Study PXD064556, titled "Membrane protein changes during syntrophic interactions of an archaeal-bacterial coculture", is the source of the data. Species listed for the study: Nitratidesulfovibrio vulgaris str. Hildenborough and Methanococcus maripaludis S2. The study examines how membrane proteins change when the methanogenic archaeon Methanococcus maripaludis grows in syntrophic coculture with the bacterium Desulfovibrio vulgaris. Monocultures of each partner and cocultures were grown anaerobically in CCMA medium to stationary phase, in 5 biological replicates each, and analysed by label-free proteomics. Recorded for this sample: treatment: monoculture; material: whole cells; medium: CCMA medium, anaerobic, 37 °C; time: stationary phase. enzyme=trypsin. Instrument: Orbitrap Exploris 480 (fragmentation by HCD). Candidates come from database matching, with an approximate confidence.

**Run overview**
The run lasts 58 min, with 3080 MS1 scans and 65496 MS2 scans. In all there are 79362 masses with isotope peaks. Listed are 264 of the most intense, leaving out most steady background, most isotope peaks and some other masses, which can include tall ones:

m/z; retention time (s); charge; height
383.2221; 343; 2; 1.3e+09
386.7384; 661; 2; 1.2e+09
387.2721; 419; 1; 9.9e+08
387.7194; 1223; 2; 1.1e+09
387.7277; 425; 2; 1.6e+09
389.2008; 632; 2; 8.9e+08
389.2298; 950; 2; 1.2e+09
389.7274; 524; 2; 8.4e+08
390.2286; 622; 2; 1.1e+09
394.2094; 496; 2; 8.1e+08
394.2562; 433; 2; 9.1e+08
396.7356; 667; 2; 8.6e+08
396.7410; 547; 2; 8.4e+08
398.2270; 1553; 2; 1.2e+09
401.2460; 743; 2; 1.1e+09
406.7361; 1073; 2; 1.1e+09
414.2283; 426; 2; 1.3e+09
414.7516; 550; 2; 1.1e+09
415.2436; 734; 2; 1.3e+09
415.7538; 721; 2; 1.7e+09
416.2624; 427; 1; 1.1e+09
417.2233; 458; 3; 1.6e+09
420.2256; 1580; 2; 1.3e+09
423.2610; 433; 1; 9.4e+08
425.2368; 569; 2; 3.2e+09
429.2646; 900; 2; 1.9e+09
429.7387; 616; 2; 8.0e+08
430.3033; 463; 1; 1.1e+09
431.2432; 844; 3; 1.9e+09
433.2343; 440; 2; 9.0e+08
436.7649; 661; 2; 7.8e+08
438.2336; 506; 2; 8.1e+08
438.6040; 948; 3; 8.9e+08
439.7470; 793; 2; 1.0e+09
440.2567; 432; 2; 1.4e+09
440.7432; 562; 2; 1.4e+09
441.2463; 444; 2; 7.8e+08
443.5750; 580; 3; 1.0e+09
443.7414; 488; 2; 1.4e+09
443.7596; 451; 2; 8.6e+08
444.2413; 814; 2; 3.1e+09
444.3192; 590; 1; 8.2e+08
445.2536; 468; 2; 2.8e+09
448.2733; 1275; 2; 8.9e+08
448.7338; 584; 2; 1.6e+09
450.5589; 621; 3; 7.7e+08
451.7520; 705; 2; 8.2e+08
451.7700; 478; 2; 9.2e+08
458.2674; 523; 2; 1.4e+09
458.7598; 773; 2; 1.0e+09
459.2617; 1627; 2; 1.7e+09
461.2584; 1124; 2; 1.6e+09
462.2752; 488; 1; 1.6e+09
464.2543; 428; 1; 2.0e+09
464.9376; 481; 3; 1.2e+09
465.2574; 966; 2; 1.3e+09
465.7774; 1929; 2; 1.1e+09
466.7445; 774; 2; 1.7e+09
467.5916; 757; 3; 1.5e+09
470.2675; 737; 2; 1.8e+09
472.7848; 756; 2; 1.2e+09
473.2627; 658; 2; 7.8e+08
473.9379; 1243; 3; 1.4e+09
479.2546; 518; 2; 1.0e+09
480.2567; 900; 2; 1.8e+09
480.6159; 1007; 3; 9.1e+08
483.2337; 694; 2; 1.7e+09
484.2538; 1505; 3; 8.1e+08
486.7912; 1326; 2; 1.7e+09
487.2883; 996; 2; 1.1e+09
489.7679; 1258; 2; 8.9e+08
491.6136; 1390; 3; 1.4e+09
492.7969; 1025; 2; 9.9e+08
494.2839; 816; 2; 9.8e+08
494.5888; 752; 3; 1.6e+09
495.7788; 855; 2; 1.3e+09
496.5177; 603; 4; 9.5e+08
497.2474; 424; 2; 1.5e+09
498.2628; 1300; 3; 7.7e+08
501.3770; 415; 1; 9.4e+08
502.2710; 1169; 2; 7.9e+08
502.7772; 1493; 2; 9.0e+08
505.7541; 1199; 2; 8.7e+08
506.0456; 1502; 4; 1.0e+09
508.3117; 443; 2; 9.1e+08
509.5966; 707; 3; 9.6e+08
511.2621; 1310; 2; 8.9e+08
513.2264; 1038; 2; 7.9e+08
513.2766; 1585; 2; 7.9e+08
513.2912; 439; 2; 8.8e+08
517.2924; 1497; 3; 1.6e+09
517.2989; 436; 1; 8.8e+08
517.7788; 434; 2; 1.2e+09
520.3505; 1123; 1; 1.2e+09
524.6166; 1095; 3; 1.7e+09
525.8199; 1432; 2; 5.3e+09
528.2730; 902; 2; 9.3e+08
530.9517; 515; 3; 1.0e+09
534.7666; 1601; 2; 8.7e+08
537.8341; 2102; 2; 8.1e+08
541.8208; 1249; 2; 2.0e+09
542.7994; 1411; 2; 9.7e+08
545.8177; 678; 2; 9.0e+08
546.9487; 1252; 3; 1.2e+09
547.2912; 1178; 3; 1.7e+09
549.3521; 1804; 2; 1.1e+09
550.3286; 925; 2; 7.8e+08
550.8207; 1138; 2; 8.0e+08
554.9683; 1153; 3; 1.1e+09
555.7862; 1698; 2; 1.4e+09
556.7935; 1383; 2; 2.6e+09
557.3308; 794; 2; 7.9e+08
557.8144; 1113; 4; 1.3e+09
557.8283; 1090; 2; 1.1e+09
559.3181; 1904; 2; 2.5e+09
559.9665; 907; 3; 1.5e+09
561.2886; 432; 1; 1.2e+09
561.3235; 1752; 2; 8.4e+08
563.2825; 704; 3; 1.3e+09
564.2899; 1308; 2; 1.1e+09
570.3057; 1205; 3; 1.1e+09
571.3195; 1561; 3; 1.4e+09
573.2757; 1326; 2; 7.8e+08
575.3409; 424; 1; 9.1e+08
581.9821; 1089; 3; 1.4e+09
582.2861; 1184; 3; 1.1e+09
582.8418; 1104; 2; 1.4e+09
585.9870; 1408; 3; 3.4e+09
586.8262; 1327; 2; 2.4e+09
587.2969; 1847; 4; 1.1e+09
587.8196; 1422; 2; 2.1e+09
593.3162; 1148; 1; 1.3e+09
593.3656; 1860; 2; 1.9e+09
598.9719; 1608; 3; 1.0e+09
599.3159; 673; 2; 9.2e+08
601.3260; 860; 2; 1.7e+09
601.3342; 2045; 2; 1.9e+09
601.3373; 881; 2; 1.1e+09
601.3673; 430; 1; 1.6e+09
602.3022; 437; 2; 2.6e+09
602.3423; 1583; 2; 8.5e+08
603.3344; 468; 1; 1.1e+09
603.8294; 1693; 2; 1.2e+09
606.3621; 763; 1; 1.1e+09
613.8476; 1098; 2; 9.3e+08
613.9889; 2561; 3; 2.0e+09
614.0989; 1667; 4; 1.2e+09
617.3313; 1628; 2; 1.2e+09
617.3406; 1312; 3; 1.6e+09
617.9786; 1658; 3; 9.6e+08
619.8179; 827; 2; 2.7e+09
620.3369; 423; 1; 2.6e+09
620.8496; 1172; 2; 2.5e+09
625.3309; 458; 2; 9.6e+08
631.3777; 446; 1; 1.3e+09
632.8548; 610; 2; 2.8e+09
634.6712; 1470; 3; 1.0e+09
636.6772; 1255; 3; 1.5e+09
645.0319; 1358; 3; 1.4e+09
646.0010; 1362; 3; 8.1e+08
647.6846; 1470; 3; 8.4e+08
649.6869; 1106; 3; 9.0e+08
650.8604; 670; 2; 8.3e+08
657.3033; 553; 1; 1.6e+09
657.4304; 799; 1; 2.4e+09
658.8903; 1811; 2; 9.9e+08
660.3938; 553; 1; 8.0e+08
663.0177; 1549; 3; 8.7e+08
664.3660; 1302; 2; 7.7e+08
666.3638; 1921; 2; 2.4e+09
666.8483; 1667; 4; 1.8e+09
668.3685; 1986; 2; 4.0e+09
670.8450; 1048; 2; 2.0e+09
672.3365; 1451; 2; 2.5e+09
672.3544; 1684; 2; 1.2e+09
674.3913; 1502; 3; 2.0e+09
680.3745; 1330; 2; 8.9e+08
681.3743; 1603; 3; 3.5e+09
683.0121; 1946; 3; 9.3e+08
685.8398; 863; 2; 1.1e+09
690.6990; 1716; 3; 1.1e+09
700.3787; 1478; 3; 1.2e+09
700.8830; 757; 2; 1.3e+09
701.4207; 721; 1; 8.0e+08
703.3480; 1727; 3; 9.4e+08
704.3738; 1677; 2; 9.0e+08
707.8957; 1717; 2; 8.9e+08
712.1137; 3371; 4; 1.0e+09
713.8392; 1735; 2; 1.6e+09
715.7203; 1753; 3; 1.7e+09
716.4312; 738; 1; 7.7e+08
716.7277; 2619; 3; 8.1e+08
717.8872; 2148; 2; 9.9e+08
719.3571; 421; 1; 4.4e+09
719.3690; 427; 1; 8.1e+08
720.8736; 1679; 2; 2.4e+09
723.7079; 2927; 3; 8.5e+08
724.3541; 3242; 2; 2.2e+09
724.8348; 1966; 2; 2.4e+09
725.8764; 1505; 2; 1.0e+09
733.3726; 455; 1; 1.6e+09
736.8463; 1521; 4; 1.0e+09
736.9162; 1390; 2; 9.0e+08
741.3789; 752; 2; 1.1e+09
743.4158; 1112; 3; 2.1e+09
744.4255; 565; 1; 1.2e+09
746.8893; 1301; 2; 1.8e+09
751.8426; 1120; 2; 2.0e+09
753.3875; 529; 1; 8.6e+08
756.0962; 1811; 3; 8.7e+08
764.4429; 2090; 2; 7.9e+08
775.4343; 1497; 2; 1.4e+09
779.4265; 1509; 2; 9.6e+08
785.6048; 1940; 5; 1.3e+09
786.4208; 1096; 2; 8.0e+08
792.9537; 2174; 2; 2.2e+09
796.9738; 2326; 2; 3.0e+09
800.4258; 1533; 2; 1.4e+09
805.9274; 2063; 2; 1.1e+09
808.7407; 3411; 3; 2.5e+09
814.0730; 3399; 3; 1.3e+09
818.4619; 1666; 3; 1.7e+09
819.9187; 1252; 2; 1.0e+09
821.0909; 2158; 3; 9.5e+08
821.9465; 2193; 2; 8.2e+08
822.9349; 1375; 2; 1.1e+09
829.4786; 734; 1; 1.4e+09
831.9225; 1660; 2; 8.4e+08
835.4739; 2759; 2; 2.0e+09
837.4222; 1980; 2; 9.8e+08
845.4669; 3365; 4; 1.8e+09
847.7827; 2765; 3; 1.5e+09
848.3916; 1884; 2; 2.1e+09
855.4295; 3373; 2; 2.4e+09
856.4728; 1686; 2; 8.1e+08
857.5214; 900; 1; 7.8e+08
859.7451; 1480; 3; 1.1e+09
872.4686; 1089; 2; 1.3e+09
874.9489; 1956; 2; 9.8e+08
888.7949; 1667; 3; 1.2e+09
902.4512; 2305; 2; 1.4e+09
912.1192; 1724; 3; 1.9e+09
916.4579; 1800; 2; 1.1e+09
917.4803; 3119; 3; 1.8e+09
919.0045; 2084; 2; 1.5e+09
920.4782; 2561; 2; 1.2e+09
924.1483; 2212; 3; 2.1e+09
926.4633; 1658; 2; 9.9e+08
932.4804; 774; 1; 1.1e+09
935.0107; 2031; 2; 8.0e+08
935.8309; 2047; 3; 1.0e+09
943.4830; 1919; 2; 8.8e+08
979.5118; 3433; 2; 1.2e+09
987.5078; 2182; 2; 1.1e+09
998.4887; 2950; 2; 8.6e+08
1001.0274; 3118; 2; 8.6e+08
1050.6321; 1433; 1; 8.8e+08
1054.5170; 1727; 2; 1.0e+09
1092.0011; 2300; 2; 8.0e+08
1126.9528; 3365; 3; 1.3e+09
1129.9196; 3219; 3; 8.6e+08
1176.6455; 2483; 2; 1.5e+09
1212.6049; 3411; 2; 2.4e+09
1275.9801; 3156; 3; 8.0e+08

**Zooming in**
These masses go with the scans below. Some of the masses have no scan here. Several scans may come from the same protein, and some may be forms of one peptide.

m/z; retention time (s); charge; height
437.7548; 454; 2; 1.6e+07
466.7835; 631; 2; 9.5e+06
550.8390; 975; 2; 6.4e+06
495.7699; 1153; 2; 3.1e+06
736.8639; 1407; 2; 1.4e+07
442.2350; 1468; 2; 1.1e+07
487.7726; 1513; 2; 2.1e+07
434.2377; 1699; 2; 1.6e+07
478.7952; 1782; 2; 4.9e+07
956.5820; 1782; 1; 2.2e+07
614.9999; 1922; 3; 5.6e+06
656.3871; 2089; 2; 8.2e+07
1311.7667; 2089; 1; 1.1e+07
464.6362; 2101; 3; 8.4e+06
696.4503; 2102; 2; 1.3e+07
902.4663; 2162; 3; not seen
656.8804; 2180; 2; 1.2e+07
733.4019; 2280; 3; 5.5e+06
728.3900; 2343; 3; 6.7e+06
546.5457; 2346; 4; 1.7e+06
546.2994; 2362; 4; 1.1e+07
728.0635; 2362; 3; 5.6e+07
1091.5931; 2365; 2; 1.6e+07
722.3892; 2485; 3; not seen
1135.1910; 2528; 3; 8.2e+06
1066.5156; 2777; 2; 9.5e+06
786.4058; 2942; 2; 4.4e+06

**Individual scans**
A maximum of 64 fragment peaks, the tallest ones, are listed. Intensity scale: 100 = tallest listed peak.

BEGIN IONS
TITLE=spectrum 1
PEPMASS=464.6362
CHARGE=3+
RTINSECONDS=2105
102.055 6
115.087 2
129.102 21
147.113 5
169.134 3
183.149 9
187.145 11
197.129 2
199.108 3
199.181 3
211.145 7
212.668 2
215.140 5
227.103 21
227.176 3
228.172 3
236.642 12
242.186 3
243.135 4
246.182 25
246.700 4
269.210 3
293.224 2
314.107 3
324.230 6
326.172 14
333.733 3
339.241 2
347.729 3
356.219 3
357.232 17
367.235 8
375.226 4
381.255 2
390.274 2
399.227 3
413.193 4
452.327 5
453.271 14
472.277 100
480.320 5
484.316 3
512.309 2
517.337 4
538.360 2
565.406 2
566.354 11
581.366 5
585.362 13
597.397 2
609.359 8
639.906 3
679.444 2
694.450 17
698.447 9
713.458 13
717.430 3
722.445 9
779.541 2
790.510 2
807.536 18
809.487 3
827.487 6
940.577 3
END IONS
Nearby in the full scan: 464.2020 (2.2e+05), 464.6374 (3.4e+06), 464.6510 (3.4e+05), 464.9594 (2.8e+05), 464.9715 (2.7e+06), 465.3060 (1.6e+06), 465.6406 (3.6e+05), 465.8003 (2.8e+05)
Assigned peaks:
y1 +K 147.113
y2 +V 246.182
y3 +E 375.226
y4 +P 472.277
y4^2 236.642
y5 +I 585.362
y6 +L 698.447
y7 +E 827.487
y8 +L 940.577
y11^2 +KPI 639.906
b2 +IK 242.186
b3 +P 339.241
b4 +I 452.327
b5 +L 565.406
b6 +E 694.450
b6^2 347.729
b7 +L 807.536
y1-H2O 129.102
y2-H2O 228.172
b7-NH3 790.510
a7 779.541
PI-CO internal 183.149
PE-CO internal 199.108
IL-CO internal 199.181
PI internal 211.145
LE-CO internal 215.140
PE internal 227.103
IL internal 227.176
LE internal 243.135
PIL internal 324.230
PEV internal 326.172
ILE internal 356.219
PILE internal 453.271
PILEL internal 566.354
PILELI internal 679.444
immonium E 102.055
Candidate: IKPILELIPEVK
Chance of being right: 0.99
Source protein: Protein translocase subunit SecY (secY, Q6LXD0)

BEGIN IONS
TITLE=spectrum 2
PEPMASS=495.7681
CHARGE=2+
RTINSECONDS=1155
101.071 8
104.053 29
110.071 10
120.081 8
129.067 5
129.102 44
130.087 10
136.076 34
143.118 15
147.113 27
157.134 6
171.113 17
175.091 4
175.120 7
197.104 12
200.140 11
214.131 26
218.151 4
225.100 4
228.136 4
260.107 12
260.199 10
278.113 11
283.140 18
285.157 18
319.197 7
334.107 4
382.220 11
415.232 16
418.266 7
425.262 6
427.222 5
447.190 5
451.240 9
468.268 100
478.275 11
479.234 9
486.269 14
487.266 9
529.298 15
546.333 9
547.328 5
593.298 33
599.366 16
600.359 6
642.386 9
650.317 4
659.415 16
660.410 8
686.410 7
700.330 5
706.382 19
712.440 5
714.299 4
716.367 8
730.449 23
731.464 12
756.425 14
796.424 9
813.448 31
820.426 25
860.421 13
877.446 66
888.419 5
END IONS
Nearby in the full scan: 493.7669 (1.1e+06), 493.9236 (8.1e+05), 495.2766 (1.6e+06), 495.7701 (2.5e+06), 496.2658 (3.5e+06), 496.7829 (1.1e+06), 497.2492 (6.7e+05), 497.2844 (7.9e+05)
Assigned peaks:
y1 +K 147.113
y2 +I 260.199
y4 +M[Oxidation]A 478.275
y5 +D 593.298
y6 +L 706.382
y7 +N 820.426
y8 +G 877.446
b2 +LG 171.113
b3 +N 285.157
y1-H2O 129.102
y1-NH3 130.087
y5-CH4SO 529.298
y6-CH4SO 642.386
y7-CH4SO 756.425
y8-CH4SO 813.448
y8-NH3 860.421
a2 143.118
DM[Oxidation]A internal 334.107
LDM[Oxidation]A internal 447.190
immonium M 104.053
Candidate: LGNLDM[Oxidation]AIK
Chance of being right: 0.99
Source protein: Protein translocase subunit SecY (secY, Q6LXD0)

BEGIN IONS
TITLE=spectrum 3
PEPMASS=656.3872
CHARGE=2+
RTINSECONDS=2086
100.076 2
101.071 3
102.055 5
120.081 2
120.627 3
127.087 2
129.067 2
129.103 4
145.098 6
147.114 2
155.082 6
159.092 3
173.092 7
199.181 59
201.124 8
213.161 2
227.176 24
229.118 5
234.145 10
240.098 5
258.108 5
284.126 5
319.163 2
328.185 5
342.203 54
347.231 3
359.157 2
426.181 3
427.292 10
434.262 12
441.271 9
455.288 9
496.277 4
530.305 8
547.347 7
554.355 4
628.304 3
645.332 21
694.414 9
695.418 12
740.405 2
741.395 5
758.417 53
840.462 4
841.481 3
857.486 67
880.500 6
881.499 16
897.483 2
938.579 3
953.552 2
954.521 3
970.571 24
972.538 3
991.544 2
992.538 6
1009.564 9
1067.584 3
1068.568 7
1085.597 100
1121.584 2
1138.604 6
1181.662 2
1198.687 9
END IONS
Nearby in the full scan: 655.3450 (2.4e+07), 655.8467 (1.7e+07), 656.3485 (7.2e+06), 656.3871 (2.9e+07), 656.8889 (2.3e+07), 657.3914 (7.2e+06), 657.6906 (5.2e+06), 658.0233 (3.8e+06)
Assigned peaks:
y5 530.305
y6 +D 645.332
y7 +L 758.417
y8 +V 857.486
y9 +I 970.571
y10 +D 1085.597
y11 +I 1198.687
b2 +II 227.176
b3 +D 342.203
b4 +I 455.288
b5 +V 554.355
y6-NH3 628.304
y7-H2O 740.405
y7-NH3 741.395
y8-NH3 840.462
y9-NH3 953.552
y10-H2O 1067.584
y10-NH3 1068.568
y11-NH3 1181.662
a2 199.181
a4 427.292
ID-CO internal 201.124
IV internal 213.161
ID internal 229.118
DIV internal 328.185
IDIV internal 441.271
Candidate: IIDIVLDRANGL
Chance of being right: 0.99
Source protein: Sirohydrochlorin cobaltochelatase (cbiX, P61819)
Apparently also in the isolation window: ATEQWFLSISK, 2+, precursor 655.34. Ions: y1 147.114, b2 173.092, y2 234.145, y3 347.231, y4 434.262, y5 547.347, y6 694.414, y7 880.500

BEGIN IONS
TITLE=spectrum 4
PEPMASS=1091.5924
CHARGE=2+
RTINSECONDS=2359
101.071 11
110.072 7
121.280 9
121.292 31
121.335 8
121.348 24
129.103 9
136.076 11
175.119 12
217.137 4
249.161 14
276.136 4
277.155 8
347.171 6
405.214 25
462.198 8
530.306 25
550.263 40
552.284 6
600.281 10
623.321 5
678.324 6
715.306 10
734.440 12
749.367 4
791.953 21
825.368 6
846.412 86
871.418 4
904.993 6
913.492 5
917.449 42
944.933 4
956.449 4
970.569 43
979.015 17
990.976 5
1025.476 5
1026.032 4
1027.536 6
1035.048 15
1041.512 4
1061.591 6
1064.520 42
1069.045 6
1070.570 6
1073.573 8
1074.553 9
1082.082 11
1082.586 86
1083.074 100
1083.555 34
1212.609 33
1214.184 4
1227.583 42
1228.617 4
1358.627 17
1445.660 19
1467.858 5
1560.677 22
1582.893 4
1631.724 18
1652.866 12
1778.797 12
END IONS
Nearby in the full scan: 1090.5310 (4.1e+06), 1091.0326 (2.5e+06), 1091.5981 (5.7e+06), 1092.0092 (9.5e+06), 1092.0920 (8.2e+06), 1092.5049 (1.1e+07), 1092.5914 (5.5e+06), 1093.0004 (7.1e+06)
Relative to scan 3, this peptide measures about 870.41 Da heavier. The peaks in common include that scan's y5 and y9. Shifted by that mass: scan 3's b3 to 1212.609 (b11 here).
Assigned peaks:
y5 530.306
y9 970.569
y13 1467.858
y13^2 734.440
y14 +D 1582.893
y14^2 791.953
y17^2 +GAD 913.492
y18^2 +M 979.015
y19^2 +P 1027.536
b6 600.281
b7 +D 715.306
b8 +R 871.418
b11 +IID 1212.609
b15 1652.866
b16^2 +R 904.993
b19^2 +ANG 1026.032
parent-H2O^2 1082.586
parent-NH3^2 1083.074
Candidate: KPMGADDRIIDIVLDRANGL
Chance of being right: 0.99
Source protein: Sirohydrochlorin cobaltochelatase (cbiX, P61819)
Apparently also in the isolation window: YIQFADSMYFAPAQPYDR, 2+, precursor 1092.00. Ions: y1 175.119, b2 277.155, b3 405.214, y4 550.263, b4 552.284, b5 623.321, y5 678.324, y7 846.412, y8 917.449, y9 1064.520, y10 1227.583, y11 1358.627, y12 1445.660, y13 1560.677, y14 1631.724, y15 1778.797

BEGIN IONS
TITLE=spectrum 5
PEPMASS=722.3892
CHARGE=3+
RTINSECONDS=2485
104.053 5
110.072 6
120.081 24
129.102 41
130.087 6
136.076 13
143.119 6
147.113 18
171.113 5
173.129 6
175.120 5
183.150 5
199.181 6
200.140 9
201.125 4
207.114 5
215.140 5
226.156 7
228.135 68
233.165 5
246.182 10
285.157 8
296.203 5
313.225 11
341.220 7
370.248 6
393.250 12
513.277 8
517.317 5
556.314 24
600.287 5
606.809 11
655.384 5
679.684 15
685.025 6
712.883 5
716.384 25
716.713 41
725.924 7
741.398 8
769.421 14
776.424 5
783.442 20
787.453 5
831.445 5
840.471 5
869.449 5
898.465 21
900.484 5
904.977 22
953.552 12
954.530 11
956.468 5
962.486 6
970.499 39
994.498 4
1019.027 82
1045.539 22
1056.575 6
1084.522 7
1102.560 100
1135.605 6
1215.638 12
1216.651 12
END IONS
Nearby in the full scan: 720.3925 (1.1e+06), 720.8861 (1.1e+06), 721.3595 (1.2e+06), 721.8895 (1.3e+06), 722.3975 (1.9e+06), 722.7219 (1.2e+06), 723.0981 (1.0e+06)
Relative to scan 4, this peptide measures about 17.02 Da lighter. Shared peaks include scan 4's b6 and b16^2. Moved by the same mass, divided by the ion's charge: scan 4's y5 to 513.277, y9 to 953.552, y13^2 to 725.924, y14^2 to 783.442, y18^2 to 970.499.
Assigned peaks:
y5 513.277
y7 +LD 741.398
y8 +V 840.471
y9 +I 953.552
y13^2 725.924
y14^2 +D 783.442
y18^2 970.499
y19^2 +P 1019.027
y19^3 679.684
b2 +KP 226.156
b6 600.287
b11^2 606.809
b13^2 +IV 712.883
b14^2 +L 769.421
b16^2 +DR 904.977
y2-H2O 171.113
parent-H2O^3 716.384
parent-NH3^3 716.713
immonium M 104.053
Candidate: KPMGADDRIIDIVLDRAN[Ammonia-loss]GL
Chance of being right: 0.70
Not ruled out: anything else (prob. 0.30)
Source protein: Sirohydrochlorin cobaltochelatase (cbiX, P61819), if the peptide is right

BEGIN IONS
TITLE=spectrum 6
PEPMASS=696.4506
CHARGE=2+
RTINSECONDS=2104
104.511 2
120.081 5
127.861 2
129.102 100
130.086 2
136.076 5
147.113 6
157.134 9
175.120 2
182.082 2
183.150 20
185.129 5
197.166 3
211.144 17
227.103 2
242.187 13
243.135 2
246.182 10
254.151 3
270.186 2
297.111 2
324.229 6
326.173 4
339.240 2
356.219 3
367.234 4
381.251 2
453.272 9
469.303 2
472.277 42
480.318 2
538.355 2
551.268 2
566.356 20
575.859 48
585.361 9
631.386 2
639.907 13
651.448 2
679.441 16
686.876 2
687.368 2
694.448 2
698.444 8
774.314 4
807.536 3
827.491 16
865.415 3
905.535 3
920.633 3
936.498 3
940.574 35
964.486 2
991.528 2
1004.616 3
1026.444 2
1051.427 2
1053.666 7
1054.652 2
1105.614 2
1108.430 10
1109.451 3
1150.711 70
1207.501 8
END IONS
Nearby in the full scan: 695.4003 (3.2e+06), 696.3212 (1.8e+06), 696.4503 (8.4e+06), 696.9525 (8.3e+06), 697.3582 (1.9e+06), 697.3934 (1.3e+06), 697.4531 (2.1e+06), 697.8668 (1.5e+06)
The same neutral mass as scan 1, at another charge and at about the same time. Recurring here: that scan's y1, y2, y4, y5, y6, y7, y8 and y11^2.
Assigned peaks:
y1 +K 147.113
y2 +V 246.182
y4 +PE 472.277
y5 +I 585.361
y6 +L 698.444
y7 +E 827.491
y8 +L 940.574
y9 +I 1053.666
y10 +P 1150.711
y10^2 575.859
y11^2 +K 639.907
b2 +IK 242.187
b3 +P 339.240
b6 +ILE 694.448
b7 +L 807.536
y1-H2O 129.102
y1-NH3 130.086
PI-CO internal 183.150
PI internal 211.144
PE internal 227.103
LE internal 243.135
PIL internal 324.229
PEV internal 326.173
ILE internal 356.219
PILE internal 453.272
ILEL internal 469.303
PILEL internal 566.356
PILELI internal 679.441
Candidate: IKPILELIPEVK
Chance of being right: 0.99
Source protein: Protein translocase subunit SecY (secY, Q6LXD0)

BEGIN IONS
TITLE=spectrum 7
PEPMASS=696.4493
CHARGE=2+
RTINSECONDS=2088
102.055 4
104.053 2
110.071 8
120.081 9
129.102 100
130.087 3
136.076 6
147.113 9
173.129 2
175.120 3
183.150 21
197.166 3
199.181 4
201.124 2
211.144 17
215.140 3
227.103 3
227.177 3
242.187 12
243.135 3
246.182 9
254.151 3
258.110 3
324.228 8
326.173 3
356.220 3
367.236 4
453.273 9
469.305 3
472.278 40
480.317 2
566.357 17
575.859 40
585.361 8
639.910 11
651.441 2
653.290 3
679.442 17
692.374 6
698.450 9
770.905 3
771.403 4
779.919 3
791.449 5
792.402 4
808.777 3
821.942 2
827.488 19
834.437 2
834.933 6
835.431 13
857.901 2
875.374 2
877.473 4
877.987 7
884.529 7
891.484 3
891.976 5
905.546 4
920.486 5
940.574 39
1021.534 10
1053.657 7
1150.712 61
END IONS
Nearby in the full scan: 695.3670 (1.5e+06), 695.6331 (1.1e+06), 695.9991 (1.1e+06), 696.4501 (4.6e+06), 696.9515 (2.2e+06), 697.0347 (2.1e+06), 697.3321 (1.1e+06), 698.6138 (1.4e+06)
Same precursor as scan 6 and at about the same time. The peaks in common include scan 6's y5, y6, y7, y8, y9, y10, y10^2 and y11^2.
Assigned peaks:
y1 +K 147.113
y2 +V 246.182
y4 +PE 472.278
y5 +I 585.361
y6 +L 698.450
y7 +E 827.488
y8 +L 940.574
y9 +I 1053.657
y10 +P 1150.712
y10^2 575.859
y11^2 +K 639.910
b2 +IK 242.187
y1-H2O 129.102
y1-NH3 130.087
PI-CO internal 183.150
IL-CO internal 199.181
PI internal 211.144
LE-CO internal 215.140
PE internal 227.103
IL internal 227.177
LE internal 243.135
PIL internal 324.228
PEV internal 326.173
ILE internal 356.220
PILE internal 453.273
ILEL internal 469.305
PILEL internal 566.357
PILELI internal 679.442
immonium E 102.055
Candidate: IKPILELIPEVK
Chance of being right: 0.99
Source protein: Protein translocase subunit SecY (secY, Q6LXD0)

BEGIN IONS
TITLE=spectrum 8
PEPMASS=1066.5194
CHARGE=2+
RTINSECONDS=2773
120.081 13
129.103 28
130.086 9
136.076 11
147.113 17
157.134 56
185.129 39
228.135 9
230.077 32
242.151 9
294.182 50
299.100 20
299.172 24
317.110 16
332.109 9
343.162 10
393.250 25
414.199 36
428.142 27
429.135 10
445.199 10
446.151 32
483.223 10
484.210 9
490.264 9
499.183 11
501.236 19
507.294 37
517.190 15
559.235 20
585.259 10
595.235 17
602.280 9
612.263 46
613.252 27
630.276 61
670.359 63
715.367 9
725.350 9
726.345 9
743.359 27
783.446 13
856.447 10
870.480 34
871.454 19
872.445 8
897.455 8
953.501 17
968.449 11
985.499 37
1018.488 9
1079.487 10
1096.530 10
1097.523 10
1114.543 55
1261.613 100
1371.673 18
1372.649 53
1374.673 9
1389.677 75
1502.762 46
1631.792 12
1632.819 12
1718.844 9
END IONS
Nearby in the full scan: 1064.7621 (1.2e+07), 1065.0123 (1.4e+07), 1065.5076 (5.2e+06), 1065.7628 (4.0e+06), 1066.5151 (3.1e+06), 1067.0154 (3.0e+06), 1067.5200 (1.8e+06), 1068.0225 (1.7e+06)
Assigned peaks:
y1 +K 147.113
y2 +F 294.182
y3 +V 393.250
y4 +N 507.294
y5 +Y 670.359
y6 +I 783.446
y7 +S 870.480
y8 +D 985.499
y9 +E 1114.543
y10 +F 1261.613
y11 +Q 1389.677
y12 +I 1502.762
y13 +E 1631.792
y14 +S 1718.844
b2 +AI 185.129
b3 +N 299.172
b4 +D 414.199
b5 +S 501.236
b6 +E 630.276
b7 +I 743.359
b9 +QF 1018.488
y1-H2O 129.103
y1-NH3 130.086
y4-NH3 490.264
y9-H2O 1096.530
y9-NH3 1097.523
y11-H2O 1371.673
y11-NH3 1372.649
b5-H2O 483.223
b5-NH3 484.210
b6-H2O 612.263
b6-NH3 613.252
b7-H2O 725.350
a2 157.134
a6 602.280
a7 715.367
IN internal 228.135
ND internal 230.077
IQ internal 242.151
NDS-H2O internal 299.100
NDS internal 317.110
DSE internal 332.109
IND internal 343.162
NDSE internal 446.151
immonium F 120.081
immonium Y 136.076
Candidate: AINDSEIQFEDSIYNVFK
Chance of being right: 0.99
Source protein: Prephenate dehydratase (pheA, Q6LX25)

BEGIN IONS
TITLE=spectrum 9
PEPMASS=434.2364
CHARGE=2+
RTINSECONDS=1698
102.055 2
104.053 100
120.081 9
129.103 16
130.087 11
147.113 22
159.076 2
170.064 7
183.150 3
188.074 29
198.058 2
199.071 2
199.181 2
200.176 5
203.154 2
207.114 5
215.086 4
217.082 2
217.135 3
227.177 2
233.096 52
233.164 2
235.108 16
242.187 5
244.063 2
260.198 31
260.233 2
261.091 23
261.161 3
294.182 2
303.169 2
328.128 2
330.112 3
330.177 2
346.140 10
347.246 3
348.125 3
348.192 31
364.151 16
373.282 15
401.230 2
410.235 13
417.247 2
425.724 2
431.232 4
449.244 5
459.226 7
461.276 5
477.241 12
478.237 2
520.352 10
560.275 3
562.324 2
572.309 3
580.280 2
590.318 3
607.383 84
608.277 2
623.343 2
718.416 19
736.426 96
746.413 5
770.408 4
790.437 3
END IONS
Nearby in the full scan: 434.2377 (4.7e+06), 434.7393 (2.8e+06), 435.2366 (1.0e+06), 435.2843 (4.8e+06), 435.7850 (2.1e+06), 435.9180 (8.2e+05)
Assigned peaks:
y1 +K 147.113
y2 +L 260.198
y3 +L 373.282
y4 +F 520.352
y5 +S 607.383
y6 +E 736.426
b2 +ME 261.091
b3 +S 348.125
b5 +FL 608.277
y1-H2O 129.103
y1-NH3 130.087
y2-H2O 242.187
y6-H2O 718.416
b3-H2O 330.112
a2 233.096
a5 580.280
parent-NH3^2 425.724
ES-H2O internal 199.071
LL-CO internal 199.181
SF-CO internal 207.114
ES internal 217.082
LL internal 227.177
FL-CO internal 233.164
SF internal 235.108
FL internal 261.161
ESF-H2O internal 346.140
SFL internal 348.192
ESF internal 364.151
SFLL internal 461.276
immonium E 102.055
immonium M 104.053
immonium F 120.081
Candidate: MESFLLK
Chance of being right: 0.99
Source protein: Protein translocase subunit SecY (secY, Q6LXD0)

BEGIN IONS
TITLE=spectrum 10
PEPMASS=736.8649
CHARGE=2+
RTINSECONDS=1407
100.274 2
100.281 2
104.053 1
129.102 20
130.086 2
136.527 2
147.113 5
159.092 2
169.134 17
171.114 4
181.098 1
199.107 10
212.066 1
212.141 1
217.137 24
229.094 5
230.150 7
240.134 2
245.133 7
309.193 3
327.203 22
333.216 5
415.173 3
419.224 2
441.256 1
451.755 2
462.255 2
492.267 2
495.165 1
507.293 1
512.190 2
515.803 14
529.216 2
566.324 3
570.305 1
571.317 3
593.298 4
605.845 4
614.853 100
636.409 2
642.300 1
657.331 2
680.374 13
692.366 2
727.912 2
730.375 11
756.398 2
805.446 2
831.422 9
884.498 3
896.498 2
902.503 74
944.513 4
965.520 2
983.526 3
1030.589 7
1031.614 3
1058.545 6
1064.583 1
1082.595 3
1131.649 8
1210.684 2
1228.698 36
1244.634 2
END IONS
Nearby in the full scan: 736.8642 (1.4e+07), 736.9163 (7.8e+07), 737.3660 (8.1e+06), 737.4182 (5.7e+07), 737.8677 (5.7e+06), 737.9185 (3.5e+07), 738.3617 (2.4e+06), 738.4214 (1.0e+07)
Assigned peaks:
y1 +K 147.113
y4 +SNA 419.224
y7 +PVD 730.375
y8 +T 831.422
y9 +I 944.513
y10 +N 1058.545
y11 +W 1244.634
b2 +NN 229.094
b3 +W 415.173
b4 +N 529.216
b5 +I 642.300
y1-H2O 129.102
y1-NH3 130.086
b2-NH3 212.066
b4-NH3 512.190
immonium W 159.092
Candidate: NNWNITPVDSNAK
Chance of being right: 0.90
Source protein: Prephenate dehydratase (pheA, Q6LX25)
Apparently also in the isolation window: LMPTKPLVMESVK, 2+, precursor 736.92. Ions: b2 245.133, y3 333.216, y4 462.255, y5 593.298, y6 692.366, y7 805.446, y8 902.503, y10 1131.649, y11 1228.698

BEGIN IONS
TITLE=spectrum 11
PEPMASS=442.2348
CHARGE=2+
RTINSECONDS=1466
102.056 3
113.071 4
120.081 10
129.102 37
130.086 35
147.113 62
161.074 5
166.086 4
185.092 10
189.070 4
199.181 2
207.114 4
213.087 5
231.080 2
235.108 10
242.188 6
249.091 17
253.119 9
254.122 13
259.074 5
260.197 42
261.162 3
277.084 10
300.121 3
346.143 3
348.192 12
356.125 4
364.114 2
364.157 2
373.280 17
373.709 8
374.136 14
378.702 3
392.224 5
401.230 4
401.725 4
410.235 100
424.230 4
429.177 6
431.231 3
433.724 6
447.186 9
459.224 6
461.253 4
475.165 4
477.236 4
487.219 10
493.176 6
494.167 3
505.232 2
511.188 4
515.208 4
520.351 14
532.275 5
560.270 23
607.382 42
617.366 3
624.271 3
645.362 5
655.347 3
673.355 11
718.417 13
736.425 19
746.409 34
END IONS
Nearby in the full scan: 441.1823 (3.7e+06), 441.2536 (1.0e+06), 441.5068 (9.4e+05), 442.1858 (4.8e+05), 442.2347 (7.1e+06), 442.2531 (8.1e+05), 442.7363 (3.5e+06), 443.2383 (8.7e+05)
Relative to scan 9, the neutral mass is about 16.00 Da heavier. Recurring here: that scan's y1, y2, y3, y4, y5 and y6. Moved by the same mass: scan 9's b2 to 277.084, b3 to 364.114, b5 to 624.271.
Assigned peaks:
y1 +K 147.113
y2 +L 260.197
y3 +L 373.280
y4 +F 520.351
y5 +S 607.382
y6 +E 736.425
b2 +M[Oxidation]E 277.084
b3 +S 364.114
b4 +F 511.188
b5 +L 624.271
y1-H2O 129.102
y1-NH3 130.086
y2-H2O 242.188
y6-H2O 718.417
b2-CH4SO 213.087
b2-H2O 259.074
b3-CH4SO 300.121
b4-CH4SO 447.186
b4-H2O 493.176
b5-CH4SO 560.270
b6-CH4SO 673.355
a2 249.091
parent-CH4SO^2 410.235
parent-NH3^2 433.724
SF-CO internal 207.114
SF internal 235.108
FL internal 261.162
SFL internal 348.192
ESFL internal 477.236
immonium E 102.056
immonium F 120.081
Candidate: M[Oxidation]ESFLLK
Chance of being right: 0.99
Source protein: Protein translocase subunit SecY (secY, Q6LXD0)

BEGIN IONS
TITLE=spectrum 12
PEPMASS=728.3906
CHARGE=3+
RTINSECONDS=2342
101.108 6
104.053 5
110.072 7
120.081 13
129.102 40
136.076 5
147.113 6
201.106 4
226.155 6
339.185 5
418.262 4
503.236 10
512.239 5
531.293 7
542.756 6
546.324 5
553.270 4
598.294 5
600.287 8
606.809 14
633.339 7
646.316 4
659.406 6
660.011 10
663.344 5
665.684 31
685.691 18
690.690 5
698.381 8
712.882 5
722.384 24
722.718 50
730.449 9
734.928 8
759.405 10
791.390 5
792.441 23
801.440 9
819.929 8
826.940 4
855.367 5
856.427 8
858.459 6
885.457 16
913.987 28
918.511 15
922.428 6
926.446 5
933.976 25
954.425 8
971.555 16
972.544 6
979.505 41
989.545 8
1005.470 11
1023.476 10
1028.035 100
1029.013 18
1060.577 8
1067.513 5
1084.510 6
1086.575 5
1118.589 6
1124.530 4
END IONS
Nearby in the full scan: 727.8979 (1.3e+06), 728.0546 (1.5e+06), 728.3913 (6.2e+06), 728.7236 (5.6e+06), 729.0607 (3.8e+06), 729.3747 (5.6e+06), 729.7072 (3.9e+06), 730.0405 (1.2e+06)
Against scan 4, the neutral mass is about 0.98 Da heavier. The peaks in common include that scan's b6. Shifted by that mass, divided by the ion's charge: that scan's y5 to 531.293, y9 to 971.555, y13^2 to 734.928, y14^2 to 792.441, y17^2 to 913.987.
Assigned peaks:
y5 531.293
y6 +D 646.316
y7 +L 759.405
y8 +V 858.459
y9 +I 971.555
y10 +D 1086.575
y13^2 +RII 734.928
y14^2 +D 792.441
y17^2 +GAD 913.987
y18^2 +M 979.505
y19^2 +P 1028.035
y19^3 685.691
b2 +KP 226.155
b6 600.287
b11^2 606.809
b12^2 +I 663.344
b13^2 +V 712.882
b15^2 +LD 826.940
b3-H2O 339.185
b11-NH3^2 598.294
a1 101.108
parent-H2O^3 722.384
parent-NH3^3 722.718
immonium M 104.053
Candidate: KPMGADDRIIDIVLDRAN[Deamidated]GL
Chance of being right: 0.95
Source protein: Sirohydrochlorin cobaltochelatase (cbiX, P61819)

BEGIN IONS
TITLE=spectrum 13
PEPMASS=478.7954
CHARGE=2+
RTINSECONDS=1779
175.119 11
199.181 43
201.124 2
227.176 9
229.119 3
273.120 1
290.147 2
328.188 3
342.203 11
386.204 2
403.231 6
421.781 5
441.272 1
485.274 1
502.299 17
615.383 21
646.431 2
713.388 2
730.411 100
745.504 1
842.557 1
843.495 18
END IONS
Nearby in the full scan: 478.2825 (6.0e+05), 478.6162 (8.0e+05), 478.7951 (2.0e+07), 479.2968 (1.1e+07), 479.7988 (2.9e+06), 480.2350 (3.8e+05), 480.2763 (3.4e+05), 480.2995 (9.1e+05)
Against scan 3, this peptide measures about 355.18 Da lighter. Shared peaks include scan 3's b2 and b3. Moved by the same mass: scan 3's y5 to 175.119 (y1 here), y6 to 290.147 (y2 here), y7 to 403.231 (y3 here), y8 to 502.299 (y4 here), y9 to 615.383 (y5 here).
Assigned peaks:
y1 +R 175.119
y2 +D 290.147
y3 +L 403.231
y4 +V 502.299
y5 +I 615.383
y6 +D 730.411
y7 +I 843.495
b2 +II 227.176
b3 +D 342.203
y2-NH3 273.120
y3-NH3 386.204
y4-NH3 485.274
y6-NH3 713.388
a2 199.181
ID-CO internal 201.124
ID internal 229.119
DIV internal 328.188
IDIV internal 441.272
Candidate: IIDIVLDR
Chance of being right: 0.99
Source protein: Sirohydrochlorin cobaltochelatase (cbiX, P61819)

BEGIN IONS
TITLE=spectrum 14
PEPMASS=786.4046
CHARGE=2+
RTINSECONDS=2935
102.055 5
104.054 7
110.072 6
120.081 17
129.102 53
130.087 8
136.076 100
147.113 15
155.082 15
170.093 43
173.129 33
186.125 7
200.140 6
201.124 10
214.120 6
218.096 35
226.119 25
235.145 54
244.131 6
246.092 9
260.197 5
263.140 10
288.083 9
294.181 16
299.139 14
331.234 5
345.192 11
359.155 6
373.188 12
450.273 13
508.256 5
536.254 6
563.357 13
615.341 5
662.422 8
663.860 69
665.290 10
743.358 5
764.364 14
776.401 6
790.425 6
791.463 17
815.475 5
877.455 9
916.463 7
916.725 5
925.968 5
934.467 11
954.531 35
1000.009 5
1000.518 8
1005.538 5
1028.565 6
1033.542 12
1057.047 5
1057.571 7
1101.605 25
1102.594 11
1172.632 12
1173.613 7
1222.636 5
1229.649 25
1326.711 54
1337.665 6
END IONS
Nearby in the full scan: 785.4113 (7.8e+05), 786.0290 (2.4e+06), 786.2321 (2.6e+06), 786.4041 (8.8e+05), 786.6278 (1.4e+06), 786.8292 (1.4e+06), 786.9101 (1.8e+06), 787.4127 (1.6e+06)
Assigned peaks:
y1 +K 147.113
y2 +F 294.181
y4 +GV 450.273
y5 +L 563.357
y6 +V 662.422
y7 +E 791.463
y8 +Y 954.531
y9 +F 1101.605
y10 +A 1172.632
y11 +G 1229.649
y11^2 615.341
y12 +P 1326.711
y12^2 663.860
b2 +NM 246.092
y1-H2O 129.102
y1-NH3 130.087
a2 218.096
PG internal 155.082
PGA internal 226.119
PGAF internal 373.188
PGAFY internal 536.254
PGAFYE internal 665.290
immonium E 102.055
immonium M 104.054
immonium F 120.081
immonium Y 136.076
Candidate: NMPGAFYEVLGVFK
Chance of being right: 0.99
Source protein: Prephenate dehydratase (pheA, Q6LX25)

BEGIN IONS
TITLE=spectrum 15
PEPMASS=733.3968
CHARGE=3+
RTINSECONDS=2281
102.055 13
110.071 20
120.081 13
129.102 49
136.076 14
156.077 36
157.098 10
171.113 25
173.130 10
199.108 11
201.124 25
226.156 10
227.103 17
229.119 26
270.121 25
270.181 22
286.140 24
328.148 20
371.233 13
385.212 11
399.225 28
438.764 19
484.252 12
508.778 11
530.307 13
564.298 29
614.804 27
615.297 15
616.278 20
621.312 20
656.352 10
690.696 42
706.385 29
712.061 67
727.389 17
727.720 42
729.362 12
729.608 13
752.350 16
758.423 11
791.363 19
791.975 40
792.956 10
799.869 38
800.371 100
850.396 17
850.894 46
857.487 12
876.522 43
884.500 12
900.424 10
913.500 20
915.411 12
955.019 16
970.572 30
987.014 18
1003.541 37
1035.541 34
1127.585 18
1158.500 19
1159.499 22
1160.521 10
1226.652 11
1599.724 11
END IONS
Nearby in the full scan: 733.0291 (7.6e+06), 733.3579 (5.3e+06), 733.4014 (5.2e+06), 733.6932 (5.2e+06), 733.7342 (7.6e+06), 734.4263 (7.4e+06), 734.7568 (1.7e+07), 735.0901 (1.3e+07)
Compared with scan 4, the neutral mass is about 16.00 Da heavier. Shared peaks include scan 4's y5, y9 and y17^2. Shifted by that mass, divided by the ion's charge: that scan's b6 to 616.278, y18^2 to 987.014, y19^2 to 1035.541.
Assigned peaks:
y5 530.307
y7 +LD 758.423
y8 +V 857.487
y9 +I 970.572
y17^2 913.500
y18^2 +M[Oxidation] 987.014
y19^2 +P 1035.541
y19^3 690.696
b2 +KP 226.156
b6 616.278
b11^2 614.804
y2-H2O 171.113
y3-NH3 286.140
y18-CH4SO^2 955.019
y19-CH4SO^2 1003.541
parent-CH4SO^3 712.061
parent-H2O^3 727.389
parent-NH3^3 727.720
Candidate: KPM[Oxidation]GADDRIIDIVLDRANGL
Chance of being right: 0.90
Source protein: Sirohydrochlorin cobaltochelatase (cbiX, P61819)

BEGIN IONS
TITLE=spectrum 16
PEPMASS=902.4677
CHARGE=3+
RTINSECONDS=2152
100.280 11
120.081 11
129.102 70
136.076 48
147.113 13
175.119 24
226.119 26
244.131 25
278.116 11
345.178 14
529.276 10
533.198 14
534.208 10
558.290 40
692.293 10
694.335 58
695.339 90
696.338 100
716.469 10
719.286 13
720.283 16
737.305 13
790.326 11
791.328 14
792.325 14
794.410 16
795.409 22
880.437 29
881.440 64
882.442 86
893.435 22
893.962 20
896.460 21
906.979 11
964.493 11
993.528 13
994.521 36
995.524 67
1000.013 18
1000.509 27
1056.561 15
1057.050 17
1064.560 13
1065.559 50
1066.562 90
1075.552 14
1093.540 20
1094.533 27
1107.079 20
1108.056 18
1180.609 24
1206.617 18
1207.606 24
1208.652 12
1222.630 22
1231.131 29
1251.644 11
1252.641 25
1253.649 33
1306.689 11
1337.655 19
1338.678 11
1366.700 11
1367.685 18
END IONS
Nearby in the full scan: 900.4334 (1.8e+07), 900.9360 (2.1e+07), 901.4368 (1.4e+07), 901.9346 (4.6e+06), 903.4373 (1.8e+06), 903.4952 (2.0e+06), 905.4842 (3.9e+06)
Assigned peaks: no ion series assigned
Candidate: no reliable match

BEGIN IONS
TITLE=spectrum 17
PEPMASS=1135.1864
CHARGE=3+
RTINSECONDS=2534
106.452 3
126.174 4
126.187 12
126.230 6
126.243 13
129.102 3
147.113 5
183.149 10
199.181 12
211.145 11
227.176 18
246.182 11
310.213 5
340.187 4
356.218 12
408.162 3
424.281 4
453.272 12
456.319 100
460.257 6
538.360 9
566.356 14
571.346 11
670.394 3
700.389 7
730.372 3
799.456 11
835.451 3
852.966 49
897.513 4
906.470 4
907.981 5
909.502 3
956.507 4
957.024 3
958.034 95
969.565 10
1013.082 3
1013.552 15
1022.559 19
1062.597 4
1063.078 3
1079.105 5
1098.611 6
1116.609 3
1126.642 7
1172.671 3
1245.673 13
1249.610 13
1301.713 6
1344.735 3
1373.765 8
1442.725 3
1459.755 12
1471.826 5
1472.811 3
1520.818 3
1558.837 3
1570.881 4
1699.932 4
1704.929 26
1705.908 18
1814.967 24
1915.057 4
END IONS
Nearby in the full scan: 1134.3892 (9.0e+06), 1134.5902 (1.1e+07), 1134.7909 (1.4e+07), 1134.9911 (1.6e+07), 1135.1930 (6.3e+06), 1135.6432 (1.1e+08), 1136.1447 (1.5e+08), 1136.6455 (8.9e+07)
Assigned peaks: no ion series assigned
Candidate: none found
Several fragments fit a peptide of similar m/z: ILEPLPSFKFEGIVEDPLVK, 2+, precursor 1135.64. Ions: y1 147.113, b2 227.176, y2 246.182, b3 356.218, b4 453.272, y4 456.319, b5 566.356, y5 571.346, y6 700.389, y7 799.456, b8 897.513, y9 969.565, y10 1098.611, b10 1172.671, y11 1245.673, b11 1301.713, y12 1373.765, b13 1471.826, b14 1570.881, b15 1699.932, y15 1704.929, b16 1814.967, y17 1915.057

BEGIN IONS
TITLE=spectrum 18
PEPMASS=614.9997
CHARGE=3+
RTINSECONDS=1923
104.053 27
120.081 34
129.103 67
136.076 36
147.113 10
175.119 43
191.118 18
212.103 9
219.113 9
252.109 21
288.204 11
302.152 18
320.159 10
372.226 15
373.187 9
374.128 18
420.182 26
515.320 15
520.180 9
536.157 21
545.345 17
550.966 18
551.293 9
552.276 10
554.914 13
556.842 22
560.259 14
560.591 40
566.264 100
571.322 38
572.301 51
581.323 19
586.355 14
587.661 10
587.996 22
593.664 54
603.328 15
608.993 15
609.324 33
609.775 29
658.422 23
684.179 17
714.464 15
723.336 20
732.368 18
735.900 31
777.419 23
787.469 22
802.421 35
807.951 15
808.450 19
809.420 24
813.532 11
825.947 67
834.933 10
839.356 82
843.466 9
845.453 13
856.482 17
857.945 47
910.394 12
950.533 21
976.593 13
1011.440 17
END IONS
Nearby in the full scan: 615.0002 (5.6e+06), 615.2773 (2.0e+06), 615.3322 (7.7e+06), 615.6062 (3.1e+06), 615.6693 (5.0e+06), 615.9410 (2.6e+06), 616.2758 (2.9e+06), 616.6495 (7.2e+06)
Against scan 15, the neutral mass is about 355.19 Da lighter. Moved by the same mass, divided by the ion's charge: that scan's y5 to 175.119 (y1 here), y17^2 to 735.900 (y13^2 here), y18^2 to 809.420 (y14^2 here), y19^2 to 857.945 (y15^2 here), y19^3 to 572.301 (y15^3 here).
Assigned peaks:
y1 +R 175.119
y9^2 556.842
y13^2 735.900
y14^2 +M[Oxidation] 809.420
y15^2 +P 857.945
y15^3 572.301
b3 +KPM[Oxidation] 373.187
b14^2 777.419
b15^2 +D 834.933
y15-CH4SO^2 825.947
b6-CH4SO 552.276
parent-CH4SO^3 593.664
parent-H2O^3 608.993
parent-NH3^3 609.324
immonium M 104.053
Candidate: KPM[Oxidation]GADDRIIDIVLDR
Chance of being right: 0.90
Source protein: Sirohydrochlorin cobaltochelatase (cbiX, P61819)

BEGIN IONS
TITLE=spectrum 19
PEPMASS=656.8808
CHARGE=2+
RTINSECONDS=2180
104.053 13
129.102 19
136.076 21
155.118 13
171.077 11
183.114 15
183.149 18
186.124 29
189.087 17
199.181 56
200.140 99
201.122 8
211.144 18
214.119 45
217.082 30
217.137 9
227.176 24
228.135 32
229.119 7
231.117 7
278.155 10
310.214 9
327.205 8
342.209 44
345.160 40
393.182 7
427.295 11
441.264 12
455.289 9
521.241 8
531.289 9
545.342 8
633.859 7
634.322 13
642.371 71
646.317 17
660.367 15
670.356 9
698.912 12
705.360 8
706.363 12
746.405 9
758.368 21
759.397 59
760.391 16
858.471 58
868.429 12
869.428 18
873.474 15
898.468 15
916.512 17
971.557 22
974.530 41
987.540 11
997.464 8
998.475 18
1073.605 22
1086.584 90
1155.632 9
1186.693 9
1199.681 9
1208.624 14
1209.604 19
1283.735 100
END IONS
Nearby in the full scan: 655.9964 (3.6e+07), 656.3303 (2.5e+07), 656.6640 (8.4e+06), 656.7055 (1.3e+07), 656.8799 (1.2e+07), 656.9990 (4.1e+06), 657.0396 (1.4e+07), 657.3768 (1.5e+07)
Against scan 3, this peptide measures about 0.99 Da heavier. Shared peaks include scan 3's b2, b3 and b4. Shifted by that mass: scan 3's y5 to 531.289, y6 to 646.317, y7 to 759.397, y8 to 858.471, y9 to 971.557.
Assigned peaks:
y5 531.289
y6 +D 646.317
y7 +L 759.397
y8 +V 858.471
y9 +I 971.557
y10 +D 1086.584
y11 +I 1199.681
b2 +II 227.176
b3 +D 342.209
b4 +I 455.289
a2 199.181
a4 427.295
Candidate: IIDIVLDRAN[Deamidated]GL
Chance of being right: 0.90
Source protein: Sirohydrochlorin cobaltochelatase (cbiX, P61819)

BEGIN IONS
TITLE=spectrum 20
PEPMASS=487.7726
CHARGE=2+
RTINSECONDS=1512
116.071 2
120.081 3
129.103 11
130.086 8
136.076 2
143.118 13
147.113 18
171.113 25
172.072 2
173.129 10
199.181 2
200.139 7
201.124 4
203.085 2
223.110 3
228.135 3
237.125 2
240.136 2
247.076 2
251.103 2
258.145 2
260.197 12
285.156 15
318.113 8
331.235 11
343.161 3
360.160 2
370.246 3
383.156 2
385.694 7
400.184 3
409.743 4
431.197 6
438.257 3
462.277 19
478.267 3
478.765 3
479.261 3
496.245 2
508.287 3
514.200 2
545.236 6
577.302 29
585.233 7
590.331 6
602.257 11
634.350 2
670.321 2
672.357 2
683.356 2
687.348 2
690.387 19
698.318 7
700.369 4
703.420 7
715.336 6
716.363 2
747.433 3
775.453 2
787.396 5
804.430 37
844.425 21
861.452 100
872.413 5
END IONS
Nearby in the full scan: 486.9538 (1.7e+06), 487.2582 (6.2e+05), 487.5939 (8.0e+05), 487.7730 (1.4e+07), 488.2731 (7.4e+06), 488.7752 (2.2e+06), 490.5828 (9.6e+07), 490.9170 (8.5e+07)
Relative to scan 2, the neutral mass is about 15.99 Da lighter. Recurring here: that scan's b2, b3, y1 and y2. Moved by the same mass: scan 2's y4 to 462.277, y5 to 577.302, y6 to 690.387, y7 to 804.430, y8 to 861.452.
Assigned peaks:
y1 +K 147.113
y2 +I 260.197
y3 +A 331.235
y4 +M 462.277
y5 +D 577.302
y6 +L 690.387
y7 +N 804.430
y8 +G 861.452
b2 +LG 171.113
b3 +N 285.156
y1-H2O 129.103
y1-NH3 130.086
y7-NH3 787.396
y8-NH3 844.425
b5-NH3 496.245
b7-NH3 698.318
a2 143.118
parent-H2O^2 478.765
parent-NH3^2 479.261
GN internal 172.072
NL-CO internal 200.139
MA internal 203.085
NL internal 228.135
DM internal 247.076
DMA internal 318.113
NLD internal 343.161
LDM internal 360.160
GNLD internal 400.184
LDMA internal 431.197
Candidate: LGNLDMAIK
Chance of being right: 0.99
Source protein: Protein translocase subunit SecY (secY, Q6LXD0)

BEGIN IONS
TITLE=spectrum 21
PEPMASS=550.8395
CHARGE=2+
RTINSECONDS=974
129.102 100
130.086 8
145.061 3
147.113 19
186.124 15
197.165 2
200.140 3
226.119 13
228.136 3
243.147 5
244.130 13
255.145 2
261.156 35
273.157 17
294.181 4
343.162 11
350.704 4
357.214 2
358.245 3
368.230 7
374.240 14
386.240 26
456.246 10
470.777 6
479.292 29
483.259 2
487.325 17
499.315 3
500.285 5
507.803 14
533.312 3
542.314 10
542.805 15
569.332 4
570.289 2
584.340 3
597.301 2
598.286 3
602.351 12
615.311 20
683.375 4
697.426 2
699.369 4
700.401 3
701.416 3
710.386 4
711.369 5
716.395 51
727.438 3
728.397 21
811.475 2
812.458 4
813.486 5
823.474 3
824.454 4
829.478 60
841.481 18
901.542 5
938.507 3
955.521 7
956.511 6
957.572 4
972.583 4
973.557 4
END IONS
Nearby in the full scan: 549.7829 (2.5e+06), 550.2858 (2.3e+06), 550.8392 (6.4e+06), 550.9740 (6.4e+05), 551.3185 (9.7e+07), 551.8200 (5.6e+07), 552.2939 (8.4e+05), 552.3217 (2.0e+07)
Assigned peaks:
y1 +K 147.113
y2 +N 261.156
y3 +L 374.240
y5 +VE 602.351
y6 +V 701.416
y8 +SI 901.542
y9 +A 972.583
b2 +KA 200.140
b7 727.438
y1-H2O 129.102
y1-NH3 130.086
y2-H2O 243.147
y2-NH3 244.130
y3-NH3 357.214
y5-H2O 584.340
Candidate: KASIVVELNK
Chance of being right: 0.99
Source protein: Prephenate dehydratase (pheA, Q6LX25)
Apparently also in the isolation window: SGKINDLLNK, 2+, precursor 551.32. Ions: b2 145.061, b3 273.157, b4 386.240, y4 487.325, b5 500.285, b6 615.311, y6 716.395, b7 728.397, y7 829.478, b8 841.481, b9 955.521, y8 957.572

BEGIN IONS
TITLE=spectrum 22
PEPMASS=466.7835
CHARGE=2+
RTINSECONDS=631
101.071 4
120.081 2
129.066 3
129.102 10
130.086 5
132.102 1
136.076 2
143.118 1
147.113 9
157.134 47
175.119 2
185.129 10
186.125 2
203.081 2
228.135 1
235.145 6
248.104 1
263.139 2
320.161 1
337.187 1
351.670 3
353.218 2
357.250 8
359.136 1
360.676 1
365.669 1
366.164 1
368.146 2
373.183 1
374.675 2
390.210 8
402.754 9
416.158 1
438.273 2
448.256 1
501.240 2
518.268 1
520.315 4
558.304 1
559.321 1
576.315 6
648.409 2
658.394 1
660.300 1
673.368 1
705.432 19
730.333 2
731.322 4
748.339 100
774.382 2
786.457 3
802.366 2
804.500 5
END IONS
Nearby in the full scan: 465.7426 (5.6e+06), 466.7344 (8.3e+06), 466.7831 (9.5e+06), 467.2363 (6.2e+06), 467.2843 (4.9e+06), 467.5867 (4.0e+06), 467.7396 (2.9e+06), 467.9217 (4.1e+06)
Assigned peaks:
y1 +K 147.113
y3 +PI 357.250
y4 +Y 520.315
y5 +K 648.409
y6 +G 705.432
y6^2 353.218
y7 +V 804.500
y7^2 402.754
y8^2 +A 438.273
b2 +GA 129.066
b3 +V 228.135
b6 +GKY 576.315
b7 +P 673.368
b7^2 337.187
b8 +I 786.457
y1-H2O 129.102
y1-NH3 130.086
b6-H2O 558.304
a2 101.071
VGKY internal 448.256
immonium Y 136.076
Candidate: GAVGKYPIK
Chance of being right: 0.99
Source protein: Protein translocase subunit SecY (secY, Q6LXD0)

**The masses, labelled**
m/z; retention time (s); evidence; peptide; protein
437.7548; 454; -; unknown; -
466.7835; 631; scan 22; GAVGKYPIK; secY
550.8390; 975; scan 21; KASIVVELNK; pheA
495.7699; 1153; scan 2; LGNLDM[Oxidation]AIK; secY
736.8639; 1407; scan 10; NNWNITPVDSNAK; pheA
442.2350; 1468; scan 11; M[Oxidation]ESFLLK; secY
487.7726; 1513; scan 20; LGNLDMAIK; secY
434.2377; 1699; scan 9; MESFLLK; secY
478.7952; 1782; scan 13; IIDIVLDR; cbiX
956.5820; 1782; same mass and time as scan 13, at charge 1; IIDIVLDR; cbiX
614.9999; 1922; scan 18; KPM[Oxidation]GADDRIIDIVLDR; cbiX
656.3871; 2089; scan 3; IIDIVLDRANGL; cbiX
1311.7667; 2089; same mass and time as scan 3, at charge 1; IIDIVLDRANGL; cbiX
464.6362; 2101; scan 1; IKPILELIPEVK; secY
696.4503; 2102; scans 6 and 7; IKPILELIPEVK; secY
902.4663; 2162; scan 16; unknown; -
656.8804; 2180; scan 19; IIDIVLDRAN[Deamidated]GL; cbiX
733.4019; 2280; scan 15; KPM[Oxidation]GADDRIIDIVLDRANGL; cbiX
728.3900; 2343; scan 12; KPMGADDRIIDIVLDRAN[Deamidated]GL; cbiX
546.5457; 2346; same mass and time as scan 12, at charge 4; KPMGADDRIIDIVLDRAN[Deamidated]GL; cbiX
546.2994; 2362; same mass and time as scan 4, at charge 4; KPMGADDRIIDIVLDRANGL; cbiX
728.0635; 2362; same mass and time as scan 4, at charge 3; KPMGADDRIIDIVLDRANGL; cbiX
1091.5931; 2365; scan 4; KPMGADDRIIDIVLDRANGL; cbiX
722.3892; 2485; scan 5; KPMGADDRIIDIVLDRAN[Ammonia-loss]GL (uncertain); cbiX, if the peptide is right
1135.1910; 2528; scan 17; unknown; -
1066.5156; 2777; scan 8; AINDSEIQFEDSIYNVFK; pheA
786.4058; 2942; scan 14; NMPGAFYEVLGVFK; pheA

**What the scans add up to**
- Scans 1, 2, 6, 7, 9, 11, 20 and 22: 4 peptides of Protein translocase subunit SecY (secY, Q6LXD0). These scans cover residues 1-19, 248-256 and 355-363 of its 442 residues.
- Scans 3, 4, 12, 13, 15, 18 and 19: 4 peptides of Sirohydrochlorin cobaltochelatase (cbiX, P61819). These scans cover residues 125-144 of its 144 residues. Scan 5 may belong here too.
- Scans 8, 10, 14 and 21: 4 peptides of Prephenate dehydratase (pheA, Q6LX25). These scans cover residues 22-39, 115-127 and 189-212 of its 268 residues.